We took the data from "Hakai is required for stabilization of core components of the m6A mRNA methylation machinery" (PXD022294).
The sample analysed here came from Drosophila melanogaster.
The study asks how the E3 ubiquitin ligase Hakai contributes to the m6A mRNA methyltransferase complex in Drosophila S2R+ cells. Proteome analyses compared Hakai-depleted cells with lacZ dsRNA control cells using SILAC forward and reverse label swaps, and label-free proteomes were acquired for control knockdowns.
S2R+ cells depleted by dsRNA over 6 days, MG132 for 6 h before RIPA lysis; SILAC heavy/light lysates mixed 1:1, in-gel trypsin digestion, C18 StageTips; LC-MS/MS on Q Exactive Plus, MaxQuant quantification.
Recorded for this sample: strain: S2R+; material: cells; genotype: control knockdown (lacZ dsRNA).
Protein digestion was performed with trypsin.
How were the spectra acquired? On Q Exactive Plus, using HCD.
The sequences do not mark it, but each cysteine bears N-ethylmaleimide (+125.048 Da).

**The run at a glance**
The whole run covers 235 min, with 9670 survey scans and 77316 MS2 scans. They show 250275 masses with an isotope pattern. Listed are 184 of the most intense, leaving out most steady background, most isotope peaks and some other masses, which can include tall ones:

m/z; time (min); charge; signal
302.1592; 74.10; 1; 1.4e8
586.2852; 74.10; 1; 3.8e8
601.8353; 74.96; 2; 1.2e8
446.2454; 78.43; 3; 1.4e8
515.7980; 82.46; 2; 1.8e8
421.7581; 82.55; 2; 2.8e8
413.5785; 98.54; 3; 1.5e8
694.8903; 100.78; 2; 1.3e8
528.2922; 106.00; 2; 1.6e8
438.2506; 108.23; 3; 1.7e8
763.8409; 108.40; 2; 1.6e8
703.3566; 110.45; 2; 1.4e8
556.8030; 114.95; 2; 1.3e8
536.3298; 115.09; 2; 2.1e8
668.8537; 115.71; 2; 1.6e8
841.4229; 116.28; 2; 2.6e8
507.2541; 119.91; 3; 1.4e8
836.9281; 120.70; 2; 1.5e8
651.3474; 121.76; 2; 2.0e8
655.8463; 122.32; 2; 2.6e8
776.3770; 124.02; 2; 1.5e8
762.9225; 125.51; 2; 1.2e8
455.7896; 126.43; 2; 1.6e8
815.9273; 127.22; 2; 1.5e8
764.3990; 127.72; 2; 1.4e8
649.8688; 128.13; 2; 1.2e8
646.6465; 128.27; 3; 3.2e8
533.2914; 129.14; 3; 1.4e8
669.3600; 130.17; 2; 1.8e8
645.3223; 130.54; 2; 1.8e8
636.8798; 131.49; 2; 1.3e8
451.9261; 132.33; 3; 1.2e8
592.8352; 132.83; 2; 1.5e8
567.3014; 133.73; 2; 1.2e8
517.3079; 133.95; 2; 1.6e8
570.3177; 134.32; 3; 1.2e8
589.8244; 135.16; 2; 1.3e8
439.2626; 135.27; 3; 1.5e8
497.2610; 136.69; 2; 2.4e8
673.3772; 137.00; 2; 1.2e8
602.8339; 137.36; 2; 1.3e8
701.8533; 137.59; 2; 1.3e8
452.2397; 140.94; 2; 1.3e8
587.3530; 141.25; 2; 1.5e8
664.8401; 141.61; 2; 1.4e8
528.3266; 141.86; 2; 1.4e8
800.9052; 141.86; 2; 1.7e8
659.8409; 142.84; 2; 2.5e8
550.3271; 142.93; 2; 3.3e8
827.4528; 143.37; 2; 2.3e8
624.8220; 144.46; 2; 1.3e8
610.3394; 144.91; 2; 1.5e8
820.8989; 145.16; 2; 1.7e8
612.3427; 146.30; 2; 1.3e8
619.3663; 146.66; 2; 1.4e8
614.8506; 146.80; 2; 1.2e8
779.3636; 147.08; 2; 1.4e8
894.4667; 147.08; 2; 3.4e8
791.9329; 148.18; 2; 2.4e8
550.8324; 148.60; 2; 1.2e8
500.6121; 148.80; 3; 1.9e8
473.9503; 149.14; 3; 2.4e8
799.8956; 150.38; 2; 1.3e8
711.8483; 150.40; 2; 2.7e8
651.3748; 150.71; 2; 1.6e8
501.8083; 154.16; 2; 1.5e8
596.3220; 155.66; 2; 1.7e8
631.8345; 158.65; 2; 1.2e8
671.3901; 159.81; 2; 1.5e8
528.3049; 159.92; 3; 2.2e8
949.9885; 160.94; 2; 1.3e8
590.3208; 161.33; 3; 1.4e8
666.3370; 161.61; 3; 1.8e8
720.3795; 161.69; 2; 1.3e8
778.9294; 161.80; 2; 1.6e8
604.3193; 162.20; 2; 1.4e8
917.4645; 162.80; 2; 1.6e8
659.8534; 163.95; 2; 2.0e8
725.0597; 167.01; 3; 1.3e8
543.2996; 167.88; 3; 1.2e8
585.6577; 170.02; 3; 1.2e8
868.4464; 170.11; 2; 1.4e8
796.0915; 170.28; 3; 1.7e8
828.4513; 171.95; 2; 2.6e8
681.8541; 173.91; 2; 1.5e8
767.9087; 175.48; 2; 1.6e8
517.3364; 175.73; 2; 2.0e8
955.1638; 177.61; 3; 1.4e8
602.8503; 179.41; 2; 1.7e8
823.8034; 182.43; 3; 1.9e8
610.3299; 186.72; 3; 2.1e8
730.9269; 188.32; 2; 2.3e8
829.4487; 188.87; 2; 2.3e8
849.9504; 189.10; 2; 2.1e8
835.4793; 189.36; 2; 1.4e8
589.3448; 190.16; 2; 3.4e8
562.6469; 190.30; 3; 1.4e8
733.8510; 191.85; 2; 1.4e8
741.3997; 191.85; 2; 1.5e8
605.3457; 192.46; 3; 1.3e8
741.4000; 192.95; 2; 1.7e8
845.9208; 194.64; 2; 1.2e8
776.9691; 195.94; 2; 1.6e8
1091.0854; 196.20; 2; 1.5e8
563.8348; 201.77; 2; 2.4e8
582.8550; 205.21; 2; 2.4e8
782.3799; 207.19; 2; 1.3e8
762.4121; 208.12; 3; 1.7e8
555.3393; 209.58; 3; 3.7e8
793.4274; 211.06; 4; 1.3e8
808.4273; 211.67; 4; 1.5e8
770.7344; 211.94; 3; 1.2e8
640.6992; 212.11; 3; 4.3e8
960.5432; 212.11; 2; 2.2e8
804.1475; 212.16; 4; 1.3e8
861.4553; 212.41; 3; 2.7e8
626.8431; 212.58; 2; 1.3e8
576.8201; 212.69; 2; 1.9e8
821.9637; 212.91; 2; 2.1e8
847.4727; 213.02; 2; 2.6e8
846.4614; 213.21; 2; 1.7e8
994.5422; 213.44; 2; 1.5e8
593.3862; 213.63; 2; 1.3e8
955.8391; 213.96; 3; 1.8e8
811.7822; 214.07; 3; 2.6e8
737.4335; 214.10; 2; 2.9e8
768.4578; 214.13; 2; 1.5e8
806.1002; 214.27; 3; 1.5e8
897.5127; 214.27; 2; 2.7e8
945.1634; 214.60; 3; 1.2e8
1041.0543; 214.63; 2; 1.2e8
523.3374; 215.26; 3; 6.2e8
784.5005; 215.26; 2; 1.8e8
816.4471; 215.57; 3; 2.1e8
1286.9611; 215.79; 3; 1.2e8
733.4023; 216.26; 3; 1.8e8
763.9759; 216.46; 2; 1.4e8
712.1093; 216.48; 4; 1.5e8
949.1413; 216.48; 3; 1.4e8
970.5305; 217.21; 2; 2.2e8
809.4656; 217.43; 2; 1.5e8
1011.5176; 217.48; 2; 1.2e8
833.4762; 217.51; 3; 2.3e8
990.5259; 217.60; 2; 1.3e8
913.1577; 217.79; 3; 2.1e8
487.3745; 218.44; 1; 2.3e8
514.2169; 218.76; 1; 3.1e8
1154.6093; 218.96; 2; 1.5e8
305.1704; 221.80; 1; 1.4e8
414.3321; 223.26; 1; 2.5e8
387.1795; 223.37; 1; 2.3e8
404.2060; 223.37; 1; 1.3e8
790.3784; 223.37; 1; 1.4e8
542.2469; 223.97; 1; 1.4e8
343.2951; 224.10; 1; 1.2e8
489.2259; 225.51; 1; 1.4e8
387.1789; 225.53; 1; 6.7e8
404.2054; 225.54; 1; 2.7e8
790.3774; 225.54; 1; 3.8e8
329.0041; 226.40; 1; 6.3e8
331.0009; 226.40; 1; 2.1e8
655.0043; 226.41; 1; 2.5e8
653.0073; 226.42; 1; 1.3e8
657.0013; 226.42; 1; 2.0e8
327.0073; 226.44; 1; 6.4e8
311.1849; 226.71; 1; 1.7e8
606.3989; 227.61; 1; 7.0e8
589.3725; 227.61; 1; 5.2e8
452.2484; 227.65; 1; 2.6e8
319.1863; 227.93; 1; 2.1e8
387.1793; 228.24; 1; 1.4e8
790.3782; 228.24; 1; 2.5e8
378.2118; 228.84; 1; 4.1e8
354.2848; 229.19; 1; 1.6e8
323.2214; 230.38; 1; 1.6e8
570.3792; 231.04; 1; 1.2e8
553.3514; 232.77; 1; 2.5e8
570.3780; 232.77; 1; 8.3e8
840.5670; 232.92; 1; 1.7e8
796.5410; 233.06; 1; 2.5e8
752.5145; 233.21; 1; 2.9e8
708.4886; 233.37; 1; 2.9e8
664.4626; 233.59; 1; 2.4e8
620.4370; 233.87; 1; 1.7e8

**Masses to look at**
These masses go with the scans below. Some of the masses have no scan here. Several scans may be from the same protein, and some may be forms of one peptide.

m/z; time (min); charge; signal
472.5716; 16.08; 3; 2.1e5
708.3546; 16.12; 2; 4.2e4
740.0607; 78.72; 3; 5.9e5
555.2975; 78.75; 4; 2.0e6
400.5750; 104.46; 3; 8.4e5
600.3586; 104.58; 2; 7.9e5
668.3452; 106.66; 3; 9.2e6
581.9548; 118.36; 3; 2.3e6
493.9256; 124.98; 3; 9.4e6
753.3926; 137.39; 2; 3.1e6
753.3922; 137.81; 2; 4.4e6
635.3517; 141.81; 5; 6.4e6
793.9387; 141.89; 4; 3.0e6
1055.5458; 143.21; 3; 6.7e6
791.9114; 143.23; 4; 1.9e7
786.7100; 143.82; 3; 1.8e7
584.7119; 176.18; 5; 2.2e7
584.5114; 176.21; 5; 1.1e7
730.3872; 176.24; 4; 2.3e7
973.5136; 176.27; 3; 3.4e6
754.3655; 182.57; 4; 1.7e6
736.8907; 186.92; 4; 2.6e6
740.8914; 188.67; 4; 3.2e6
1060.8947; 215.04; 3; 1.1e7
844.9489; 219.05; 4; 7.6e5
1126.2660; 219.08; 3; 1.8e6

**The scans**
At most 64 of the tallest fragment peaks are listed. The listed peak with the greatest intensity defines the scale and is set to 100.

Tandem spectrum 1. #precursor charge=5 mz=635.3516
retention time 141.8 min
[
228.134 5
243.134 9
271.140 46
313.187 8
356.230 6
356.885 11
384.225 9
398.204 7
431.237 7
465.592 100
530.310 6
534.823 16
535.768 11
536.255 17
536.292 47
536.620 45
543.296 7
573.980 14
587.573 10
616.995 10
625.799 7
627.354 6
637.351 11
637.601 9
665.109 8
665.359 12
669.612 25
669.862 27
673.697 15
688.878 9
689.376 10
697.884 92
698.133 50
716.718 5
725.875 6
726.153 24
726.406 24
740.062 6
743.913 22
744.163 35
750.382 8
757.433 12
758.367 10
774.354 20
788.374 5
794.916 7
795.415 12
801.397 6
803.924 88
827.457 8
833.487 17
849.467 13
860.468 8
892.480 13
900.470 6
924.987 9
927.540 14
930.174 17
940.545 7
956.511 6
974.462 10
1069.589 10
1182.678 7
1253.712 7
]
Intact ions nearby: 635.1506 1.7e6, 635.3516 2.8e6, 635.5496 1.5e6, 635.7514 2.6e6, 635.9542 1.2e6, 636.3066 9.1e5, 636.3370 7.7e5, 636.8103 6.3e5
Peaks accounted for: 940.545 y8; 534.823 y9 2+; 356.885 y9 3+; 697.884 y12 2+; 465.592 y12 3+; 803.924 y14 2+; 860.468 y15 2+; 573.980 y15 3+; 924.987 y16 2+; 616.995 y16 3+; 673.697 y18 3+; 740.062 y20 3+; 849.467 y23 3+; 892.480 y24 3+; 930.174 y25 3+; 271.140 b3; 384.225 b4; 688.878 y12-H2O 2+; 689.376 y12-NH3 2+; 794.916 y14-H2O 2+; 795.415 y14-NH3 2+; 356.230 a4; 243.134 LE internal; 313.187 QAL internal
Leading candidate: AQALLESLKAQGLEIPDPNDKRPTRPGTR as its M+1 isotope (good)
Protein: Eukaryotic translation initiation factor 5B (eIF5B, Q9NJH7)

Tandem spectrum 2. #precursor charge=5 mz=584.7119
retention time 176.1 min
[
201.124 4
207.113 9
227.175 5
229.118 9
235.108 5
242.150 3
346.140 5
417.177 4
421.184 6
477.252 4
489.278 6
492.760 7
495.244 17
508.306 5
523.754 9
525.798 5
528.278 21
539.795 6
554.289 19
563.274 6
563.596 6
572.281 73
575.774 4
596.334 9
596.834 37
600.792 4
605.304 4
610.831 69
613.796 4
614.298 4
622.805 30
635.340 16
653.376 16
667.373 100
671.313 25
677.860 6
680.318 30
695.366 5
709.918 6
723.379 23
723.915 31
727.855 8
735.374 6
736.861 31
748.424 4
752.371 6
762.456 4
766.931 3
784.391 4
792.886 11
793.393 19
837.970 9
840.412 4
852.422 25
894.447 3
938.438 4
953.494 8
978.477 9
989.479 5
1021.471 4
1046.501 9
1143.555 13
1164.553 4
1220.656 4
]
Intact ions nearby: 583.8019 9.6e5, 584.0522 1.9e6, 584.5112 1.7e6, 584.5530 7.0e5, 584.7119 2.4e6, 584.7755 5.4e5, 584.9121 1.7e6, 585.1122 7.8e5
Peaks accounted for: 489.278 y4; 723.379 y6; 852.422 y7; 989.479 y8; 495.244 y8 2+; 1046.501 y9; 523.754 y9 2+; 1143.555 y10; 572.281 y10 2+; 622.805 y11 2+; 680.318 y12 2+; 736.861 y13 2+; 840.412 b8; 953.494 b9; 477.252 b9 2+; 554.289 b11 2+; 1220.656 b12; 610.831 b12 2+; 667.373 b13 2+; 723.915 b14 2+; 837.970 b16 2+; 563.274 y10-H2O 2+; 613.796 y11-H2O 2+; 671.313 y12-H2O 2+; 727.855 y13-H2O 2+; 784.391 y14-H2O 2+; 201.124 ID-CO internal; 207.113 SF-CO internal; 227.175 LL internal; 229.118 ID internal; 235.108 SF internal; 421.184 PGHE internal; 614.298 y11-H2O 2+ M+1
Leading candidate: AAAGFEHRLPGLLIIDTPGHESFSNLR as its M+1 isotope (firm)
Protein: Eukaryotic translation initiation factor 5B (eIF5B, Q9NJH7)

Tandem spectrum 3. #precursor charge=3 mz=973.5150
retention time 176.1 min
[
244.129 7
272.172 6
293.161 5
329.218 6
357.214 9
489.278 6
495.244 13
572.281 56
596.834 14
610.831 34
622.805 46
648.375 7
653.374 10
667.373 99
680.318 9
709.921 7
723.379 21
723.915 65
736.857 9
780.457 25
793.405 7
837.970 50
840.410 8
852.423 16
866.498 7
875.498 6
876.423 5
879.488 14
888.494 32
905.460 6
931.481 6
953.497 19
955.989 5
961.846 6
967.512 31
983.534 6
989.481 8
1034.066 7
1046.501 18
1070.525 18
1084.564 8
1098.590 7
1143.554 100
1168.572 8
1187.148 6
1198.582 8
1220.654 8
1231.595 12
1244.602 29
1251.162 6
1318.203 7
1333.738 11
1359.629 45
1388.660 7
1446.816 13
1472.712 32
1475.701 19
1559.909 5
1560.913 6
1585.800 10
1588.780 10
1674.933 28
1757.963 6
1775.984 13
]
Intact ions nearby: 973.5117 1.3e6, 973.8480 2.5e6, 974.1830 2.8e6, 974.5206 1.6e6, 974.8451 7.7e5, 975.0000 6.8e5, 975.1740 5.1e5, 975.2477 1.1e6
Peaks accounted for: 489.278 y4; 723.379 y6; 852.423 y7; 989.481 y8; 495.244 y8 2+; 1046.501 y9; 1143.554 y10; 572.281 y10 2+; 1244.602 y11; 622.805 y11 2+; 1359.629 y12; 680.318 y12 2+; 1472.712 y13; 736.857 y13 2+; 1585.800 y14; 793.405 y14 2+; 1251.162 y22 2+; 840.410 b8; 953.497 b9; 1220.654 b12; 610.831 b12 2+; 1333.738 b13; 667.373 b13 2+; 1446.816 b14; 723.915 b14 2+; 1559.909 b15; 780.457 b15 2+; 1674.933 b16; 837.970 b16 2+; 1775.984 b17; 888.494 b17 2+; 1034.066 b20 2+; 1098.590 b21 2+; 1757.963 b17-H2O; 879.488 b17-H2O 2+; 967.512 p-H2O 3+; 1560.913 b15 M+1
Leading candidate: AAAGFEHRLPGLLIIDTPGHESFSNLR (firm)
Protein: Eukaryotic translation initiation factor 5B (eIF5B, Q9NJH7)

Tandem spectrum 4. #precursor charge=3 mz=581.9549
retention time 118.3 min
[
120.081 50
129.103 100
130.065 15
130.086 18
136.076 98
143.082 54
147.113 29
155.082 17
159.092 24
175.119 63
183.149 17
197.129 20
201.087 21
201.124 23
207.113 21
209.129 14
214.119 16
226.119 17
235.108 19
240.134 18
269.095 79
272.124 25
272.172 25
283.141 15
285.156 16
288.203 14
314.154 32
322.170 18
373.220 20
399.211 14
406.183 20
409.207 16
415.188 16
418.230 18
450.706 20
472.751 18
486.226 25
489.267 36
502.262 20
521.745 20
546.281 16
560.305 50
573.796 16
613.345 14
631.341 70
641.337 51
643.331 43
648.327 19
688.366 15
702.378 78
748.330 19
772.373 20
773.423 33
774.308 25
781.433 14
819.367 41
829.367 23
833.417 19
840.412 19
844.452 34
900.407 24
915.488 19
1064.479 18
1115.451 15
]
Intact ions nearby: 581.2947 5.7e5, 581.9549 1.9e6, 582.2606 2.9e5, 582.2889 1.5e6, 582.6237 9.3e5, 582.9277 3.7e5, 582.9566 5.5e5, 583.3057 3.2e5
Peaks accounted for: 147.113 y1; 418.230 y4; 489.267 y5; 560.305 y6; 631.341 y7; 702.378 y8; 773.423 y9; 844.452 y10; 915.488 y11; 143.082 b2; 272.124 b3; 829.367 b9; 900.407 b10; 129.103 y1-H2O; 130.086 y1-NH3; 214.119 AAA internal; 285.156 AAAA internal
Leading candidate: AAEAEAQSAAAAAAAAAAEK (firm)
Protein: Eukaryotic translation initiation factor 5B (eIF5B, Q9NJH7)

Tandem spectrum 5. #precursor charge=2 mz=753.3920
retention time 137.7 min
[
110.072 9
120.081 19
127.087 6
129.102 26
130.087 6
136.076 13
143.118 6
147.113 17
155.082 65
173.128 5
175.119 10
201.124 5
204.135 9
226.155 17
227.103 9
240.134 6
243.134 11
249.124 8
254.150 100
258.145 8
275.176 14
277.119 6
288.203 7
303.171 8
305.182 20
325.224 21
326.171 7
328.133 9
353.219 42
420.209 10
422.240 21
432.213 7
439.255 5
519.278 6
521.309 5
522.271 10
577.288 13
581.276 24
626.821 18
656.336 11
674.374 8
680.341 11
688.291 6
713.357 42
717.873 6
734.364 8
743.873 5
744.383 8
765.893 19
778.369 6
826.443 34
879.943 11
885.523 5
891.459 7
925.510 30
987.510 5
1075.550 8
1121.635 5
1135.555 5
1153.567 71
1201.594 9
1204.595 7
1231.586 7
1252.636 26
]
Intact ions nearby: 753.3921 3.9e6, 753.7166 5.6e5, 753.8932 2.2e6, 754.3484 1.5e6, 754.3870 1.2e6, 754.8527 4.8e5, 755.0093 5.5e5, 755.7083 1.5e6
Peaks accounted for: 147.113 y1; 204.135 y2; 305.182 y3; 420.209 y4; 519.278 y5; 656.336 y6; 713.357 y7; 826.443 y8; 925.510 y9; 1153.567 y10; 577.288 y10 2+; 1252.636 y11; 626.821 y11 2+; 155.082 b2; 254.150 b3; 353.219 b4; 581.276 b5; 680.341 b6; 987.510 b9; 1201.594 b11; 129.102 y1-H2O; 130.087 y1-NH3; 1135.555 y10-H2O; 127.087 a2; 226.155 a3; 325.224 a4; 744.383 p-H2O 2+; 328.133 VC internal; 110.072 Imm-H
Leading candidate: [+26.0157]-AGVVCVLGHVDTGK (good)
Protein: Eukaryotic translation initiation factor 5B (eIF5B, Q9NJH7)

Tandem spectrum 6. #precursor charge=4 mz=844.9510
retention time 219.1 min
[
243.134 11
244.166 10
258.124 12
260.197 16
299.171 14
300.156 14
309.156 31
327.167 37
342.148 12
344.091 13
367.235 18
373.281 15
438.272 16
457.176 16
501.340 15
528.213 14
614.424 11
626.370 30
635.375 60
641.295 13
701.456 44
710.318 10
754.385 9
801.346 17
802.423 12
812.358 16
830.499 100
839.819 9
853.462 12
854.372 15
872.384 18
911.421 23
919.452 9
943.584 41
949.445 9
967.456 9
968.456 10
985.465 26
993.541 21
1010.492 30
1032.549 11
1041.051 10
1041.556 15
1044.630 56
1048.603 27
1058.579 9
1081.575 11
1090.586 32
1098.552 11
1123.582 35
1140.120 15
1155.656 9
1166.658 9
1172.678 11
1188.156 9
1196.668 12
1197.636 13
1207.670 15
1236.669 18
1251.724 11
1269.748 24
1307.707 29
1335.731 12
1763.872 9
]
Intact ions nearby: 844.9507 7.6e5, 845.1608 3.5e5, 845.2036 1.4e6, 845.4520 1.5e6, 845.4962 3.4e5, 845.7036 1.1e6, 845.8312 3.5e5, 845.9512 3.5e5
Peaks accounted for: 260.197 y2; 373.281 y3; 501.340 y4; 614.424 y5; 701.456 y6; 830.499 y7; 943.584 y8; 1044.630 y9; 1269.748 y11; 635.375 y11 2+; 1041.051 y18 2+; 1090.586 y19 2+; 1140.120 y20 2+; 1196.668 y21 2+; 801.346 b7; 872.384 b8; 985.465 b9; 1098.552 b10; 1155.656 y10-NH3; 1251.724 y11-H2O; 626.370 y11-H2O 2+; 1032.549 y18-NH3 2+; 1081.575 y19-H2O 2+; 1188.156 y21-NH3 2+; 327.167 b4-H2O; 854.372 b8-H2O; 967.456 b9-H2O; 243.134 LE internal; 300.156 DIA internal; 342.148 LC internal; 344.091 CD internal; 457.176 LCD internal; 528.213 CDIA internal; 968.456 b9-H2O M+1; 1041.556 y18 2+ M+1
Leading candidate: GSSLCDIAILVVDIM[+15.9949]HGLEPQTIESIQLLK (firm)
Protein: Eukaryotic translation initiation factor 5B (eIF5B, Q9NJH7)

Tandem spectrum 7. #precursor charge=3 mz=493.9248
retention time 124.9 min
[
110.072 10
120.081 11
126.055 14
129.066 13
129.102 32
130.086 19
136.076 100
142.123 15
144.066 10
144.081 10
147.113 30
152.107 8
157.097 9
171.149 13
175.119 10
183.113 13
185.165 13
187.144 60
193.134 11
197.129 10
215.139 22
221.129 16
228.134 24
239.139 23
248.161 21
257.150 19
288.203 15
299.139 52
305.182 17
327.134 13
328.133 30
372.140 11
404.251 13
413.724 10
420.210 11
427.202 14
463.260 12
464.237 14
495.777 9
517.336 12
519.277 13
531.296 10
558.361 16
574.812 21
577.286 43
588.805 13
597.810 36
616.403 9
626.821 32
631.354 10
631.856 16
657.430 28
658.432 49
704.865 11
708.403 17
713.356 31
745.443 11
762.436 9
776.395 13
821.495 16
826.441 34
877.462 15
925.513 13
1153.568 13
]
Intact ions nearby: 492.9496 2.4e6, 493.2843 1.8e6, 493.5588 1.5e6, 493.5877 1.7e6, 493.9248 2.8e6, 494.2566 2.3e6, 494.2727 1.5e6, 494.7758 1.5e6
Against scan 5, this peptide measures about 26.02 Da lighter. Shared peaks include scan 5's y4, y5, y7, y8, y9, y10, y10 2+ and y11 2+. Moved by the same mass: that scan's b2 to 129.066, b3 to 228.134.
Peaks accounted for: 147.113 y1; 305.182 y3; 420.210 y4; 519.277 y5; 713.356 y7; 826.441 y8; 413.724 y8 2+; 925.513 y9; 463.260 y9 2+; 1153.568 y10; 577.286 y10 2+; 626.821 y11 2+; 704.865 y13 2+; 129.066 b2; 228.134 b3; 129.102 y1-H2O; 130.086 y1-NH3; 427.202 VVC internal; 110.072 Imm-H
Leading candidate: AGVVCVLGHVDTGK (firm)
Protein: Eukaryotic translation initiation factor 5B (eIF5B, Q9NJH7)

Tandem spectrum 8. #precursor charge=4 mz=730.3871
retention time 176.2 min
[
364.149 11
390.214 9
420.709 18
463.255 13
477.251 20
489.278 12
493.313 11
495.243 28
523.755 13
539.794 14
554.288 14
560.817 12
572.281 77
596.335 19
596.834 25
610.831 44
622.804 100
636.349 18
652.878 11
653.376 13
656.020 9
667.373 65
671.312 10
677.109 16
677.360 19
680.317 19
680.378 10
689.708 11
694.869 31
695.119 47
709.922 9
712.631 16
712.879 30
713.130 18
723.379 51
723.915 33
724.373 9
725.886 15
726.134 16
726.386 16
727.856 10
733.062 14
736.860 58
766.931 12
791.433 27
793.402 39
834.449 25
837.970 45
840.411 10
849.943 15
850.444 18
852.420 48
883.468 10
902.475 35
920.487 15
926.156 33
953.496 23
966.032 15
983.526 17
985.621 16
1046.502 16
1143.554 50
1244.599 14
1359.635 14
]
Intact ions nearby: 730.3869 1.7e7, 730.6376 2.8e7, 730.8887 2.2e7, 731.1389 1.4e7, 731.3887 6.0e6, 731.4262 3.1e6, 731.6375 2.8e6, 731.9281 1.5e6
Same neutral mass as scan 3, at another charge and at about the same time. The peaks in common include that scan's y10, y10 2+, y11, y11 2+, y12, y12 2+, y13 2+ and y14 2+.
Peaks accounted for: 489.278 y4; 636.349 y5; 723.379 y6; 852.420 y7; 495.243 y8 2+; 1046.502 y9; 523.755 y9 2+; 1143.554 y10; 572.281 y10 2+; 1244.599 y11; 622.804 y11 2+; 1359.635 y12; 680.317 y12 2+; 736.860 y13 2+; 793.402 y14 2+; 849.943 y15 2+; 983.526 y18 2+; 656.020 y18 3+; 791.433 y21 3+; 834.449 y22 3+; 883.468 y23 3+; 902.475 y24 3+; 677.109 y24 4+; 926.156 y25 3+; 694.869 y25 4+; 712.631 y26 4+; 840.411 b8; 420.709 b8 2+; 953.496 b9; 477.251 b9 2+; 554.288 b11 2+; 610.831 b12 2+; 667.373 b13 2+; 723.915 b14 2+; 837.970 b16 2+; 689.708 b20 3+; 671.312 y12-H2O 2+; 727.856 y13-H2O 2+; 725.886 p-H2O 4+; 726.134 p-NH3 4+; 364.149 ESF internal; 677.360 y24 4+ M+1; 695.119 y25 4+ M+1; 712.879 y26 4+ M+1; 713.130 y26 4+ M+2; 726.386 p-NH3 4+ M+1; 850.444 y15 2+ M+1
Leading candidate: AAAGFEHRLPGLLIIDTPGHESFSNLR (firm)
Protein: Eukaryotic translation initiation factor 5B (eIF5B, Q9NJH7)

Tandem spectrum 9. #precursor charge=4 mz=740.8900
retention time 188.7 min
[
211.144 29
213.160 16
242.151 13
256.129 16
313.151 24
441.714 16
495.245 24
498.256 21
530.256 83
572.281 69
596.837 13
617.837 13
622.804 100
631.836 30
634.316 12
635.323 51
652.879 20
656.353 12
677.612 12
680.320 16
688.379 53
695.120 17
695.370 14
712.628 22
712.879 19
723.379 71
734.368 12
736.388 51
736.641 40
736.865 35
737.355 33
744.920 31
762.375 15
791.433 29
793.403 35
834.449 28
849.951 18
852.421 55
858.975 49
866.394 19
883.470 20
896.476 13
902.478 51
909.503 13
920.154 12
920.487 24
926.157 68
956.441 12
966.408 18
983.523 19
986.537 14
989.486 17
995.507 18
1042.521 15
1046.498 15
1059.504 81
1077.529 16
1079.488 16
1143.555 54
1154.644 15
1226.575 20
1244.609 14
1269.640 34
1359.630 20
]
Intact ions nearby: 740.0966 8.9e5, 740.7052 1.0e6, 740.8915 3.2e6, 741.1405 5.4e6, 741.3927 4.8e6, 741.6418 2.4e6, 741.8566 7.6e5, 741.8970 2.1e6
Compared with scan 3, the neutral mass is about 42.01 Da heavier. Recurring here: that scan's y10, y10 2+, y11, y11 2+, y12, y12 2+, y13 2+ and y14 2+. Moved by the same mass, divided by the ion's charge: that scan's b9 to 995.507, b12 2+ to 631.836, b13 2+ to 688.379, b14 2+ to 744.920, b16 2+ to 858.975.
Peaks accounted for: 723.379 y6; 852.421 y7; 989.486 y8; 495.245 y8 2+; 1046.498 y9; 1143.555 y10; 572.281 y10 2+; 1244.609 y11; 622.804 y11 2+; 1359.630 y12; 680.320 y12 2+; 736.865 y13 2+; 793.403 y14 2+; 849.951 y15 2+; 983.523 y18 2+; 791.433 y21 3+; 834.449 y22 3+; 883.470 y23 3+; 902.478 y24 3+; 926.157 y25 3+; 712.628 y26 4+; 256.129 b3; 313.151 b4; 441.714 b8 2+; 995.507 b9; 498.256 b9 2+; 631.836 b12 2+; 688.379 b13 2+; 744.920 b14 2+; 858.975 b16 2+; 909.503 b17 2+; 986.537 b19 2+; 736.388 p-H2O 4+; 736.641 p-NH3 4+; 211.144 LP internal; 712.879 y26 4+ M+1
Leading candidate: [+42.0106]-AAAGFEHRLPGLLIIDTPGHESFSNLR (good)
Protein: Eukaryotic translation initiation factor 5B (eIF5B, Q9NJH7)

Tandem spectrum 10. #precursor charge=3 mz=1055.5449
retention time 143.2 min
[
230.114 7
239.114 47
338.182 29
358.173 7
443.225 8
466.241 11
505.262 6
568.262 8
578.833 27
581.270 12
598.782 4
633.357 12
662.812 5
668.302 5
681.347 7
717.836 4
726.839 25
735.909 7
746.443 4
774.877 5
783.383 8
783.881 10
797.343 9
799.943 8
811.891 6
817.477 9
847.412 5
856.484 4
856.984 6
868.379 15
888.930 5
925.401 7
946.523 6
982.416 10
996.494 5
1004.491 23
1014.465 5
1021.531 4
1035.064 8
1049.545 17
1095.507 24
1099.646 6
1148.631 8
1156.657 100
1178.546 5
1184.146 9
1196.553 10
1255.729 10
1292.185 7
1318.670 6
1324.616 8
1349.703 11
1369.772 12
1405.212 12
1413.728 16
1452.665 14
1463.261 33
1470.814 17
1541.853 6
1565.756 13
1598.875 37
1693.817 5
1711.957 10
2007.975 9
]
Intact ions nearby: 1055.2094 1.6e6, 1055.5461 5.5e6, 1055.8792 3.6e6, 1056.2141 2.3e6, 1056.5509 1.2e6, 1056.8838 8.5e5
Peaks accounted for: 505.262 y4; 633.357 y5; 746.443 y6; 817.477 y7; 946.523 y8; 1156.657 y10; 578.833 y10 2+; 1255.729 y11; 1369.772 y12; 1470.814 y13; 735.909 y13 2+; 1541.853 y14; 1598.875 y15; 799.943 y15 2+; 1711.957 y16; 856.484 y16 2+; 1035.064 y19 2+; 1148.631 y22 2+; 1184.146 y23 2+; 1292.185 y25 2+; 1349.703 y26 2+; 1413.728 y27 2+; 1463.261 y28 2+; 1021.531 y29 3+; 239.114 b2; 338.182 b3; 466.241 b4; 581.270 b5; 668.302 b6; 797.343 b7; 868.379 b8; 925.401 b9; 982.416 b10; 1095.507 b11; 1196.553 b12; 598.782 b12 2+; 1324.616 b13; 662.812 b13 2+; 1452.665 b14; 726.839 b14 2+; 1565.756 b15; 783.383 b15 2+; 811.891 b16 2+; 1693.817 b17; 847.412 b17 2+; 2007.975 b20; 1004.491 b20 2+; 1405.212 y27-NH3 2+; 1178.546 b12-H2O; 717.836 b14-H2O 2+; 888.930 b18-H2O 2+; 1049.545 p-NH3 3+; 230.114 TQ internal; 358.173 TQQ internal; 783.881 b15 2+ M+1; 856.984 y16 2+ M+1
Leading candidate: THVQDSEAGGITQQIGATNVPIEAIKEQTK as its M+1 isotope (firm)
Protein: Eukaryotic translation initiation factor 5B (eIF5B, Q9NJH7)

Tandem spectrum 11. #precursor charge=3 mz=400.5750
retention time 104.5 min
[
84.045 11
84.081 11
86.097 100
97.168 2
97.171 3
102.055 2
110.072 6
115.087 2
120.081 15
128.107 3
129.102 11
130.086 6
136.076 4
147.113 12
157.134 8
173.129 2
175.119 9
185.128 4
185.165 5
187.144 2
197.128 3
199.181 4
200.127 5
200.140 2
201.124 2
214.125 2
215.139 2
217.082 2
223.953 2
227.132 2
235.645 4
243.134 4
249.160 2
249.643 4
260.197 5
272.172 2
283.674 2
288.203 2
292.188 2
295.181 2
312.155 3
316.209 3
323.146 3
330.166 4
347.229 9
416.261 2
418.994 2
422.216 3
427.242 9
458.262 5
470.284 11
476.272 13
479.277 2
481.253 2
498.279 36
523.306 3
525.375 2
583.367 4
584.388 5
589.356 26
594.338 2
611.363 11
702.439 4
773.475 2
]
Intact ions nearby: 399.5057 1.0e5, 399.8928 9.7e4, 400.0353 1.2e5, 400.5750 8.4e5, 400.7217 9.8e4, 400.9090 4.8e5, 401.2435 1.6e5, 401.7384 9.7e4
Peaks accounted for: 147.113 y1; 260.197 y2; 347.229 y3; 476.272 y4; 589.356 y5; 295.181 y5 2+; 702.439 y6; 773.475 y7; 427.242 b4; 214.125 b4 2+; 498.279 b5; 249.643 b5 2+; 611.363 b6; 129.102 y1-H2O; 130.086 y1-NH3; 458.262 y4-H2O; 481.253 b5-NH3; 594.338 b6-NH3; 470.284 a5; 583.367 a6; 157.134 AL-CO internal; 173.129 SL-CO internal; 185.128 AL internal; 201.124 SL internal; 215.139 LE-CO internal; 217.082 ES internal; 243.134 LE internal; 312.155 LES-H2O internal; 330.166 LES internal; 84.045 Imm-E-H2O; 84.081 Imm-K-NH3; 86.097 Imm-L/I; 102.055 Imm-E
Leading candidate: ARAQALLESLK (firm)
Protein: Eukaryotic translation initiation factor 5B (eIF5B, Q9NJH7)

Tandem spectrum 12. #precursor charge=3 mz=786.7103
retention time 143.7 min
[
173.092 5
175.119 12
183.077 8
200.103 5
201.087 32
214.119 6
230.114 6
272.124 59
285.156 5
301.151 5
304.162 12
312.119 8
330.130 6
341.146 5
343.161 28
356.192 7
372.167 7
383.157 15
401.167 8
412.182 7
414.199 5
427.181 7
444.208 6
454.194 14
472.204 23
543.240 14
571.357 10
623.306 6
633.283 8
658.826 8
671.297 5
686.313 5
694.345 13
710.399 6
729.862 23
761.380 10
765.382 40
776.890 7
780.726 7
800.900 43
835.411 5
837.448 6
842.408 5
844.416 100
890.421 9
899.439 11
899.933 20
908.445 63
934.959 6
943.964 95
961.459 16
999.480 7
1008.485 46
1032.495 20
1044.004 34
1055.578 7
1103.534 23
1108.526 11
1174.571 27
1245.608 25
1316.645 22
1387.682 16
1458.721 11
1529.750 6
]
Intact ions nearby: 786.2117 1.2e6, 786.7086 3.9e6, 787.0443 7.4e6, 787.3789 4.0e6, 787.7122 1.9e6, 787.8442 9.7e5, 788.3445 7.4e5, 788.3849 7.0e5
Relative to scan 4, the neutral mass is about 614.27 Da heavier. Shared peaks include scan 4's b3. Shifted by that mass: that scan's y1 to 761.380 (y6 here), y4 to 1032.495 (y9 here), y5 to 1103.534 (y10 here), y6 to 1174.571 (y11 here), y7 to 1245.608 (y12 here).
Peaks accounted for: 175.119 y1; 304.162 y2; 633.283 y5; 761.380 y6; 890.421 y7; 961.459 y8; 1032.495 y9; 1103.534 y10; 1174.571 y11; 1245.608 y12; 623.306 y12 2+; 1316.645 y13; 658.826 y13 2+; 1387.682 y14; 694.345 y14 2+; 1458.721 y15; 729.862 y15 2+; 1529.750 y16; 765.382 y16 2+; 800.900 y17 2+; 844.416 y18 2+; 908.445 y19 2+; 943.964 y20 2+; 1008.485 y21 2+; 1044.004 y22 2+; 1108.526 y23 2+; 272.124 b3; 343.161 b4; 472.204 b5; 543.240 b6; 671.297 b7; 835.411 y18-H2O 2+; 899.439 y19-H2O 2+; 899.933 y19-NH3 2+; 934.959 y20-H2O 2+; 999.480 y21-H2O 2+; 454.194 b5-H2O; 444.208 a5; 173.092 AE-CO internal; 183.077 AE-H2O internal; 200.103 AQ internal; 201.087 AE internal; 214.119 AAA internal; 230.114 SAA internal; 285.156 AAAA internal; 301.151 SAAA internal; 312.119 EAE-H2O internal; 330.130 EAE internal; 401.167 AEAE internal
Leading candidate: AAEAEAQSAAAAAAAAAAEKAEEER (firm)
Protein: Eukaryotic translation initiation factor 5B (eIF5B, Q9NJH7)

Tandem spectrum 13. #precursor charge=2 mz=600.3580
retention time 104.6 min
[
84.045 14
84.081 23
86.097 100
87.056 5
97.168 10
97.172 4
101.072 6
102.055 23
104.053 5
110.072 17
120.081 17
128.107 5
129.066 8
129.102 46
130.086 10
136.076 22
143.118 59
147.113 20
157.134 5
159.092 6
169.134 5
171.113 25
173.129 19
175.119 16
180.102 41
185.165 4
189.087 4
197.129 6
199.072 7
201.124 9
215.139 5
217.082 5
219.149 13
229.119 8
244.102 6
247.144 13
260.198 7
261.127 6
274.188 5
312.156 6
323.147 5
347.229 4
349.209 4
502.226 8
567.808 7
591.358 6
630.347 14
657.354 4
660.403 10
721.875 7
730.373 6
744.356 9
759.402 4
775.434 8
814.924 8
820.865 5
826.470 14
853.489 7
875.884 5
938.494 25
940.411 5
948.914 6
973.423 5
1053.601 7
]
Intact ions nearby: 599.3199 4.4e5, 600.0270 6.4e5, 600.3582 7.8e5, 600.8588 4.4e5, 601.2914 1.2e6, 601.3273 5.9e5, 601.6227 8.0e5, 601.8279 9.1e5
Same neutral mass as scan 11, in a different charge state and at about the same time. Shared peaks include scan 11's y1, y2 and y3.
Peaks accounted for: 147.113 y1; 260.198 y2; 347.229 y3; 853.489 b8; 1053.601 b10; 129.102 y1-H2O; 130.086 y1-NH3; 591.358 p-H2O 2+; 84.045 Imm-E-H2O; 84.081 Imm-K-NH3; 86.097 Imm-L/I; 101.072 Imm-Q; 102.055 Imm-E
Leading candidate: ARAQALLESLK (good)
Protein: Eukaryotic translation initiation factor 5B (eIF5B, Q9NJH7)

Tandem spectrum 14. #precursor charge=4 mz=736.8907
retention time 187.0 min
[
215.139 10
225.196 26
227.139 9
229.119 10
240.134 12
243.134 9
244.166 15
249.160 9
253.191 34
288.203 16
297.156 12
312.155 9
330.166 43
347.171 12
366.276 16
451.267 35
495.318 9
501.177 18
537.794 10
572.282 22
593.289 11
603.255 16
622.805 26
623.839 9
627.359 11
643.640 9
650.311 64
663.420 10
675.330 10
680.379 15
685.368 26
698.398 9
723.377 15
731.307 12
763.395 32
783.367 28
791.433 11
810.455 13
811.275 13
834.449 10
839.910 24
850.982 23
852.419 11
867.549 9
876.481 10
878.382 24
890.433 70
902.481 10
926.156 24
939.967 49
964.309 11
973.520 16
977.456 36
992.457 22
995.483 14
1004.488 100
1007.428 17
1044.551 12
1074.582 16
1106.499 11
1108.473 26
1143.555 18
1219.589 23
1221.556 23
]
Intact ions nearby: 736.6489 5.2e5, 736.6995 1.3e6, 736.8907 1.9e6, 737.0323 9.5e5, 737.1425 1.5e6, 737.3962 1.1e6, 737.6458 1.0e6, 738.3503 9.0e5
Peaks accounted for: 288.203 y2; 723.377 y6; 852.419 y7; 1143.555 y10; 572.282 y10 2+; 622.805 y11 2+; 791.433 y21 3+; 834.449 y22 3+; 902.481 y24 3+; 926.156 y25 3+; 240.134 b3; 297.156 b4; 623.839 b12 2+; 680.379 b13 2+; 850.982 b16 2+
Leading candidate: [+26.0157]-AAAGFEHRLPGLLIIDTPGHESFSNLR (speculative)
Protein: Eukaryotic translation initiation factor 5B (eIF5B, Q9NJH7), if the peptide is right

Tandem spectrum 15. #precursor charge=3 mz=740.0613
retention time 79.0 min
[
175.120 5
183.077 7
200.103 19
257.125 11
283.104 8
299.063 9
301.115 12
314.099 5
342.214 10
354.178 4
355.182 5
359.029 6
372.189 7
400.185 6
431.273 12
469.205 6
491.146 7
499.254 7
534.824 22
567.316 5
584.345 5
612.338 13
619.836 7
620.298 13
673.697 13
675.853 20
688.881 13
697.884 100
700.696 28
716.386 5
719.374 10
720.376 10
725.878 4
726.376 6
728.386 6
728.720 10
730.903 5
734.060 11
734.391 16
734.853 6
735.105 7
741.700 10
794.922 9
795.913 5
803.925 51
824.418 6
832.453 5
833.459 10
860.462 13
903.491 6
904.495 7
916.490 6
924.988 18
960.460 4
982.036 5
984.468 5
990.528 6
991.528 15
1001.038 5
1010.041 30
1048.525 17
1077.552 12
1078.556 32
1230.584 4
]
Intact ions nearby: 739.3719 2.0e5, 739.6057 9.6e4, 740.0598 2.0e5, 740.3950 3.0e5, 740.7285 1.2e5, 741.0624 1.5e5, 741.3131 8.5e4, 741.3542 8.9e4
Peaks accounted for: 175.120 y1; 534.824 y9 2+; 697.884 y12 2+; 803.925 y14 2+; 860.462 y15 2+; 924.988 y16 2+; 1010.041 y18 2+; 673.697 y18 3+; 716.386 y19 3+; 200.103 b2; 257.125 b3; 499.254 b5; 612.338 b6; 824.418 b8; 688.881 y12-H2O 2+; 794.922 y14-H2O 2+; 1001.038 y18-H2O 2+; 183.077 b2-NH3; 584.345 a6; 734.060 p-H2O 3+; 734.391 p-NH3 3+
Leading candidate: AQGLEIPDPNDKRPTRPGTR (good)
Protein: Eukaryotic translation initiation factor 5B (eIF5B, Q9NJH7)

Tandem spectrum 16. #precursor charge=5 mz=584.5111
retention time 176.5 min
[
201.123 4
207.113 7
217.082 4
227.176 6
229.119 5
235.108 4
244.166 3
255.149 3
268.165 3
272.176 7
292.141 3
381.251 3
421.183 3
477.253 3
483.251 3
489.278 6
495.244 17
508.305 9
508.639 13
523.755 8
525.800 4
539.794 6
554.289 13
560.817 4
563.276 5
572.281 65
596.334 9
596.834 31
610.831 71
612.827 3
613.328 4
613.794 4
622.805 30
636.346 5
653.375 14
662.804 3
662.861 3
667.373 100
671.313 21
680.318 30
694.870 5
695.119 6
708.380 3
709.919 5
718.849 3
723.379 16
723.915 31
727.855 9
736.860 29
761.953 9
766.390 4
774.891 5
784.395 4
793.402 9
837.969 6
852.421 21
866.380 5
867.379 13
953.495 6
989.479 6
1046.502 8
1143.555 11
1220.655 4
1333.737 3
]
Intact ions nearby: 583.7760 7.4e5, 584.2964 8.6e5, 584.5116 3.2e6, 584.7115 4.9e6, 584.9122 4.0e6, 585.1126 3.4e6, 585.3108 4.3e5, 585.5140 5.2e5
The same neutral mass as scan 8, at another charge and at about the same time. Shared peaks include that scan's y9, y9 2+, y10, y10 2+, y11 2+, y12 2+, y13 2+ and y14 2+.
Peaks accounted for: 489.278 y4; 636.346 y5; 723.379 y6; 852.421 y7; 989.479 y8; 495.244 y8 2+; 1046.502 y9; 523.755 y9 2+; 1143.555 y10; 572.281 y10 2+; 622.805 y11 2+; 680.318 y12 2+; 736.860 y13 2+; 793.402 y14 2+; 953.495 b9; 477.253 b9 2+; 554.289 b11 2+; 1220.655 b12; 610.831 b12 2+; 1333.737 b13; 667.373 b13 2+; 723.915 b14 2+; 837.969 b16 2+; 563.276 y10-H2O 2+; 613.794 y11-H2O 2+; 671.313 y12-H2O 2+; 727.855 y13-H2O 2+; 784.395 y14-H2O 2+; 201.123 ID-CO internal; 207.113 SF-CO internal; 217.082 DT internal; 227.176 LL internal; 229.119 ID internal; 235.108 SF internal; 268.165 LPG internal; 292.141 PGH internal; 381.251 LPGL internal; 421.183 PGHE internal
Leading candidate: AAAGFEHRLPGLLIIDTPGHESFSNLR (firm)
Protein: Eukaryotic translation initiation factor 5B (eIF5B, Q9NJH7)

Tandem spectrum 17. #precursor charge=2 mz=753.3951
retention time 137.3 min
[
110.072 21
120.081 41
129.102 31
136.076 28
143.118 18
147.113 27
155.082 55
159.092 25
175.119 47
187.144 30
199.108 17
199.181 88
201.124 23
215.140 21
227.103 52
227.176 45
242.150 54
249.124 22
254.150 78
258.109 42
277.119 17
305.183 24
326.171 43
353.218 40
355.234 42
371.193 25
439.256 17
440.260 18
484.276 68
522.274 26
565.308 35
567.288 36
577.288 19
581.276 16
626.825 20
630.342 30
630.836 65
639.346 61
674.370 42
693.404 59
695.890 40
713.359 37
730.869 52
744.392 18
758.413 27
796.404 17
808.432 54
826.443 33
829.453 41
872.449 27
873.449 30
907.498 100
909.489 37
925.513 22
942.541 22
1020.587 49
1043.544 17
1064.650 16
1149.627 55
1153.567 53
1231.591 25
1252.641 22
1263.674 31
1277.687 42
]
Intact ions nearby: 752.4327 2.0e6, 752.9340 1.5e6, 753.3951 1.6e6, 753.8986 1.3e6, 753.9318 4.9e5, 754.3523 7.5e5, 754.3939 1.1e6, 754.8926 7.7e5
The same precursor as scan 5 and at about the same time. The peaks in common include scan 5's y3, y7, y8, y9, y10, y10 2+, y11 and y11 2+.
Peaks accounted for: 147.113 y1; 305.183 y3; 713.359 y7; 826.443 y8; 925.513 y9; 1153.567 y10; 577.288 y10 2+; 1252.641 y11; 626.825 y11 2+; 155.082 b2; 254.150 b3; 353.218 b4; 581.276 b5; 129.102 y1-H2O; 808.432 y8-H2O; 907.498 y9-H2O; 744.392 p-H2O 2+; 110.072 Imm-H
Leading candidate: [+26.0157]-AGVVCVLGHVDTGK (good)
Protein: Eukaryotic translation initiation factor 5B (eIF5B, Q9NJH7)

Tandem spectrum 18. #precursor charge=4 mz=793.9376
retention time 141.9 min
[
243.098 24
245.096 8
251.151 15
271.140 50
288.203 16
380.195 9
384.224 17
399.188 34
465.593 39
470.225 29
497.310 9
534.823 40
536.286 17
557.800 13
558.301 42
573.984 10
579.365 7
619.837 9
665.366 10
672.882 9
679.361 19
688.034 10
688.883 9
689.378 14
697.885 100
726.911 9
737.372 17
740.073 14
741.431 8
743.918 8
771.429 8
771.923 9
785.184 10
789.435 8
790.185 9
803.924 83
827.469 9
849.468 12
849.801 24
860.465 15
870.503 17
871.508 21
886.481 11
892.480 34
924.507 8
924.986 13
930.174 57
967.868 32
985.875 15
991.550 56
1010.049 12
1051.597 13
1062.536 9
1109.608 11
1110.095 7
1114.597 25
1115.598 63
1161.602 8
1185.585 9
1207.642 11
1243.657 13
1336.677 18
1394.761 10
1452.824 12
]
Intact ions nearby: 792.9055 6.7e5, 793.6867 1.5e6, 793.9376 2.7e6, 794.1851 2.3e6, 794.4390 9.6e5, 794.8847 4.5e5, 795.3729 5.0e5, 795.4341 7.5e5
Peaks accounted for: 534.823 y9 2+; 1394.761 y12; 697.885 y12 2+; 465.593 y12 3+; 803.924 y14 2+; 536.286 y14 3+; 860.465 y15 2+; 573.984 y15 3+; 924.986 y16 2+; 1010.049 y18 2+; 740.073 y20 3+; 849.468 y23 3+; 892.480 y24 3+; 930.174 y25 3+; 967.868 y26 3+; 991.550 y27 3+; 743.918 y27 4+; 271.140 b3; 384.224 b4; 497.310 b5; 1452.824 b14; 726.911 b14 2+; 688.883 y12-H2O 2+; 689.378 y12-NH3 2+; 789.435 p-NH3 4+; 849.801 y23 3+ M+1
Leading candidate: AQALLESLKAQGLEIPDPNDKRPTRPGTR as its M+1 isotope (good)
Protein: Eukaryotic translation initiation factor 5B (eIF5B, Q9NJH7)

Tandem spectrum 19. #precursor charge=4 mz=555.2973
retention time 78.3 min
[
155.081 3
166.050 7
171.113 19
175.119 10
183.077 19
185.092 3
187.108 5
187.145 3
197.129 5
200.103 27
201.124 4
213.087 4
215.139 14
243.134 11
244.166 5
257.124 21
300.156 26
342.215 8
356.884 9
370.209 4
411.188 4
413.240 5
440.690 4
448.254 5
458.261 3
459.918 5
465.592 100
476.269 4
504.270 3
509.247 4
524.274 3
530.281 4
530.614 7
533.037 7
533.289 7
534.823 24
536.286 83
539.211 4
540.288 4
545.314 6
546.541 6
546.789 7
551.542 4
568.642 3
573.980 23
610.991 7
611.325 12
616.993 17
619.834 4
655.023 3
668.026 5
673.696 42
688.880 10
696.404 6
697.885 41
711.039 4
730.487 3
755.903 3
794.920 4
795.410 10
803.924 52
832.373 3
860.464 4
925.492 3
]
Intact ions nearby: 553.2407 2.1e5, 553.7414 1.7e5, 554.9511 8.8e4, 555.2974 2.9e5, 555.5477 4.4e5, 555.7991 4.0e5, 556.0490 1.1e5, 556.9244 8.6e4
The same neutral mass as scan 15, in a different charge state. The peaks in common include that scan's b2, b3, y1, y9 2+, y12 2+, y14 2+, y15 2+ and y18 3+.
Peaks accounted for: 175.119 y1; 534.823 y9 2+; 356.884 y9 3+; 697.885 y12 2+; 465.592 y12 3+; 803.924 y14 2+; 536.286 y14 3+; 860.464 y15 2+; 573.980 y15 3+; 616.993 y16 3+; 673.696 y18 3+; 200.103 b2; 257.124 b3; 370.209 b4; 688.880 y12-H2O 2+; 794.920 y14-H2O 2+; 795.410 y14-NH3 2+; 183.077 b2-NH3; 342.215 a4; 155.081 PG internal; 171.113 GL internal; 185.092 PD-CO internal; 213.087 PD internal; 215.139 LE-CO internal; 243.134 LE internal; 300.156 GLE internal; 413.240 GLEI internal; 539.211 PDPND internal; 611.325 PNDKR internal
Leading candidate: AQGLEIPDPNDKRPTRPGTR (good)
Protein: Eukaryotic translation initiation factor 5B (eIF5B, Q9NJH7)

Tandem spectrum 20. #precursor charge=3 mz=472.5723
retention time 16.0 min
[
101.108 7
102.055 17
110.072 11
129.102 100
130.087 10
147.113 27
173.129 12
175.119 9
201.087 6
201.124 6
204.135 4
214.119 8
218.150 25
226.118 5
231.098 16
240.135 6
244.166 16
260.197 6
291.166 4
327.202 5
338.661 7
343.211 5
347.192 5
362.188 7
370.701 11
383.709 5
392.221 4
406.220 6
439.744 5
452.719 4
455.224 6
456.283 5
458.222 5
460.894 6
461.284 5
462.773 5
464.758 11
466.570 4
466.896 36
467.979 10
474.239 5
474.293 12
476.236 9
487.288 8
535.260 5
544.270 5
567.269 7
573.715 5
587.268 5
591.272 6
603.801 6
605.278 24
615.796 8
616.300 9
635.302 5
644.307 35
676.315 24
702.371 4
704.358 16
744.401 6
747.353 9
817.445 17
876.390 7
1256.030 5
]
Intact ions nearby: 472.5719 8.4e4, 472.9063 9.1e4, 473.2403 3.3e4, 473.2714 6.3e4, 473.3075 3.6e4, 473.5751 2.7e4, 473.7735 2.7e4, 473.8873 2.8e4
Peaks accounted for: 147.113 y1; 218.150 y2; 347.192 y3; 476.236 y4; 605.278 y5; 676.315 y6; 338.661 y6 2+; 747.353 y7; 876.390 y8; 567.269 y10 2+; 615.796 y11 2+; 644.307 y12 2+; 370.701 b7 2+; 406.220 b8 2+; 535.260 b10 2+; 635.302 b12 2+; 129.102 y1-H2O; 130.087 y1-NH3; 201.124 y2-NH3; 458.222 y4-H2O; 587.268 y5-H2O; 362.188 b7-NH3 2+; 591.272 b11-NH3 2+; 101.108 a1; 466.570 p-H2O 3+; 466.896 p-NH3 3+; 201.087 EA internal; 102.055 Imm-E; 616.300 y11 2+ M+1
Leading candidate: KGPKEEAAEEEAK (firm)
Protein: Eukaryotic translation initiation factor 5B (eIF5B, Q9NJH7)

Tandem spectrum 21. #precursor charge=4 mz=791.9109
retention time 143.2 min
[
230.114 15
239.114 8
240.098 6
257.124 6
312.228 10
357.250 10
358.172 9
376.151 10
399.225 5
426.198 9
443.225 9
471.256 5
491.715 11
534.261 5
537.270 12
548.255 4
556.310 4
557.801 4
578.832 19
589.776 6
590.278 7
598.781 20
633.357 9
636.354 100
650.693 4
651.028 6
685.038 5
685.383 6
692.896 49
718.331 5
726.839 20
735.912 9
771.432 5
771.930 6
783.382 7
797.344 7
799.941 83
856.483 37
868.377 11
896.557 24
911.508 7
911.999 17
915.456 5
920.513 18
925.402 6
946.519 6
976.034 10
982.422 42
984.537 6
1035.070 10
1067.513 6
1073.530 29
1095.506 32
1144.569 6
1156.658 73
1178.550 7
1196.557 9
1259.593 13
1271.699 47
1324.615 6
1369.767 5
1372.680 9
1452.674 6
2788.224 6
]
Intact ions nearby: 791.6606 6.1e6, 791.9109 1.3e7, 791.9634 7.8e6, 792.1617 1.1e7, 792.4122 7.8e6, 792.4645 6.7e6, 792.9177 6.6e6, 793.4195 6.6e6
Peaks accounted for: 633.357 y5; 946.519 y8; 1156.658 y10; 578.832 y10 2+; 1369.767 y12; 685.383 y12 2+; 735.912 y13 2+; 771.432 y14 2+; 799.941 y15 2+; 856.483 y16 2+; 920.513 y17 2+; 984.537 y18 2+; 1035.070 y19 2+; 239.114 b2; 797.344 b7; 868.377 b8; 925.402 b9; 982.422 b10; 491.715 b10 2+; 1095.506 b11; 548.255 b11 2+; 1196.557 b12; 598.781 b12 2+; 1324.615 b13; 1452.674 b14; 726.839 b14 2+; 783.382 b15 2+; 911.508 y17-H2O 2+; 911.999 y17-NH3 2+; 976.034 y18-NH3 2+; 1178.550 b12-H2O; 589.776 b12-H2O 2+; 718.331 b14-NH3 2+; 1067.513 a11; 230.114 TQ internal; 257.124 QQ internal; 358.172 TQQ internal; 471.256 ITQQ internal; 590.278 b12-H2O 2+ M+1; 771.930 y14 2+ M+1
Leading candidate: THVQDSEAGGITQQIGATNVPIEAIKEQTK as its M+1 isotope (firm)
Protein: Eukaryotic translation initiation factor 5B (eIF5B, Q9NJH7)

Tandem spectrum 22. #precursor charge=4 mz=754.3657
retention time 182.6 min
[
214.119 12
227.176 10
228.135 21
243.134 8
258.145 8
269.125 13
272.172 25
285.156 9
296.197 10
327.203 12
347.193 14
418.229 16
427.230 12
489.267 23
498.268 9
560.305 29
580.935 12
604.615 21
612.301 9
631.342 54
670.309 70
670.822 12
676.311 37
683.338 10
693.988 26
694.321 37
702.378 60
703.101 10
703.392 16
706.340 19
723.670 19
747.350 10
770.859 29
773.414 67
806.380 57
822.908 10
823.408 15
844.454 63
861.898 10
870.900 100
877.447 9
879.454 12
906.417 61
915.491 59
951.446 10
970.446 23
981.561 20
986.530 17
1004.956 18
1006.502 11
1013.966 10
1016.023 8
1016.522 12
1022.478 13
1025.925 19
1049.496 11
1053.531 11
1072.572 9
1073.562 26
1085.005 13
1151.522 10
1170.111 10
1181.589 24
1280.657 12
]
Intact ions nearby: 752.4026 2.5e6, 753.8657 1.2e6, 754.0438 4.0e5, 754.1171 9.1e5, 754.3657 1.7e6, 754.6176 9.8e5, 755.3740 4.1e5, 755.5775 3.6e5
Peaks accounted for: 347.193 y3; 418.229 y4; 489.267 y5; 560.305 y6; 631.342 y7; 702.378 y8; 773.414 y9; 844.454 y10; 915.491 y11; 986.530 y12; 1073.562 y13; 612.301 b6; 683.338 b7; 670.822 b13 2+; 706.340 b14 2+; 770.859 b15 2+; 806.380 b16 2+; 870.900 b17 2+; 580.935 b17 3+; 906.417 b18 2+; 604.615 b18 3+; 970.446 b19 2+; 1013.966 b20 2+; 676.311 b20 3+; 1085.005 b22 2+; 723.670 b22 3+; 747.350 b23 3+; 258.145 y2-H2O; 861.898 b17-H2O 2+; 1004.956 b20-H2O 2+; 214.119 AAA internal; 285.156 AAAA internal
Leading candidate: GPKEEAAEEEAKAAEAEAQSAAAAAAAAAAEK as its M+2 isotope (firm)
Protein: Eukaryotic translation initiation factor 5B (eIF5B, Q9NJH7)

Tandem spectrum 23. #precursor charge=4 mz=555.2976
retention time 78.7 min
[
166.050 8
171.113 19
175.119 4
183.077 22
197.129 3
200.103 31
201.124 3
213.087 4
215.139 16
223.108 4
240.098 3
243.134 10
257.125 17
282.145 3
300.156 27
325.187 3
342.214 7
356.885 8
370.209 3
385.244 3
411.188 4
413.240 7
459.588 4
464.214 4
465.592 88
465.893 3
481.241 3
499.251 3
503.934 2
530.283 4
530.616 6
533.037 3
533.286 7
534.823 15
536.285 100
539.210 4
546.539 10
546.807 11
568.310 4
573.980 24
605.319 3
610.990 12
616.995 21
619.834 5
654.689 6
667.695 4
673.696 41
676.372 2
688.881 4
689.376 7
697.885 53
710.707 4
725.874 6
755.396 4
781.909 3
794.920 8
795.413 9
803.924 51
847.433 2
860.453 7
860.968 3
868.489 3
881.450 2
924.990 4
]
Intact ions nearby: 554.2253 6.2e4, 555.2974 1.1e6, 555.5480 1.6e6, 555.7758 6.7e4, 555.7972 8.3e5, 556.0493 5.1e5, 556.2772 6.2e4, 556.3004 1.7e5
Same neutral mass as scan 15, in a different charge state and at about the same time. Recurring here: scan 15's b3, b5, y1, y9 2+, y12 2+, y14 2+, y16 2+ and y18 3+.
Peaks accounted for: 175.119 y1; 534.823 y9 2+; 356.885 y9 3+; 697.885 y12 2+; 465.592 y12 3+; 755.396 y13 2+; 503.934 y13 3+; 803.924 y14 2+; 536.285 y14 3+; 573.980 y15 3+; 924.990 y16 2+; 616.995 y16 3+; 654.689 y17 3+; 673.696 y18 3+; 200.103 b2; 257.125 b3; 370.209 b4; 499.251 b5; 688.881 y12-H2O 2+; 689.376 y12-NH3 2+; 794.920 y14-H2O 2+; 795.413 y14-NH3 2+; 183.077 b2-NH3; 240.098 b3-NH3; 481.241 b5-H2O; 342.214 a4; 171.113 GL internal; 213.087 PD internal; 215.139 LE-CO internal; 243.134 LE internal; 282.145 GLE-H2O internal; 300.156 GLE internal; 413.240 GLEI internal; 539.210 PDPND internal
Leading candidate: AQGLEIPDPNDKRPTRPGTR (good)
Protein: Eukaryotic translation initiation factor 5B (eIF5B, Q9NJH7)

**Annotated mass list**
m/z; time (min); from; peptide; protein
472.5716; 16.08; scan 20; KGPKEEAAEEEAK; eIF5B
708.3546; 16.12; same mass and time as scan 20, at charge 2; KGPKEEAAEEEAK; eIF5B
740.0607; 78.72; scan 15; AQGLEIPDPNDKRPTRPGTR; eIF5B
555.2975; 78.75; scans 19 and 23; AQGLEIPDPNDKRPTRPGTR; eIF5B
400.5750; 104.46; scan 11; ARAQALLESLK; eIF5B
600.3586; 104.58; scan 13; ARAQALLESLK; eIF5B
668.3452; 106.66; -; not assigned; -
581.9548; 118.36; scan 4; AAEAEAQSAAAAAAAAAAEK; eIF5B
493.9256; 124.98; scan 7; AGVVCVLGHVDTGK; eIF5B
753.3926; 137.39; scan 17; [+26.0157]-AGVVCVLGHVDTGK; eIF5B
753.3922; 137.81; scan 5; [+26.0157]-AGVVCVLGHVDTGK; eIF5B
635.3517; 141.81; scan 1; AQALLESLKAQGLEIPDPNDKRPTRPGTR as its M+1 isotope; eIF5B
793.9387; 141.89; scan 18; AQALLESLKAQGLEIPDPNDKRPTRPGTR as its M+1 isotope; eIF5B
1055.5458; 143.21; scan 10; THVQDSEAGGITQQIGATNVPIEAIKEQTK as its M+1 isotope; eIF5B
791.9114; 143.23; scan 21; THVQDSEAGGITQQIGATNVPIEAIKEQTK as its M+1 isotope; eIF5B
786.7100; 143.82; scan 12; AAEAEAQSAAAAAAAAAAEKAEEER; eIF5B
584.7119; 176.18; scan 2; AAAGFEHRLPGLLIIDTPGHESFSNLR as its M+1 isotope; eIF5B
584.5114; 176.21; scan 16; AAAGFEHRLPGLLIIDTPGHESFSNLR; eIF5B
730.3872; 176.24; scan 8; AAAGFEHRLPGLLIIDTPGHESFSNLR; eIF5B
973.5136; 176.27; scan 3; AAAGFEHRLPGLLIIDTPGHESFSNLR; eIF5B
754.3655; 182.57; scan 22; GPKEEAAEEEAKAAEAEAQSAAAAAAAAAAEK as its M+2 isotope; eIF5B
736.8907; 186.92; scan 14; [+26.0157]-AAAGFEHRLPGLLIIDTPGHESFSNLR (only a guess); eIF5B, if the peptide is right
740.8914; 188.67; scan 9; [+42.0106]-AAAGFEHRLPGLLIIDTPGHESFSNLR; eIF5B
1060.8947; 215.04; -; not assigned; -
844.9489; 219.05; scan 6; GSSLCDIAILVVDIM[+15.9949]HGLEPQTIESIQLLK; eIF5B
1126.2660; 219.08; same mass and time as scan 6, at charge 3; GSSLCDIAILVVDIM[+15.9949]HGLEPQTIESIQLLK; eIF5B

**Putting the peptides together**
- Scans 1, 2, 3, 4, 5, 6, 7, 8, 9, 10, 11, 12, 13, 15, 16, 17, 18, 19, 20, 21, 22 and 23: 11 peptides of Eukaryotic translation initiation factor 5B (eIF5B, Q9NJH7). These scans cover residues 380-410, 417-454, 555-568, 578-607, 611-637 and 640-669 of its 1144 residues. Scan 14 may belong here too.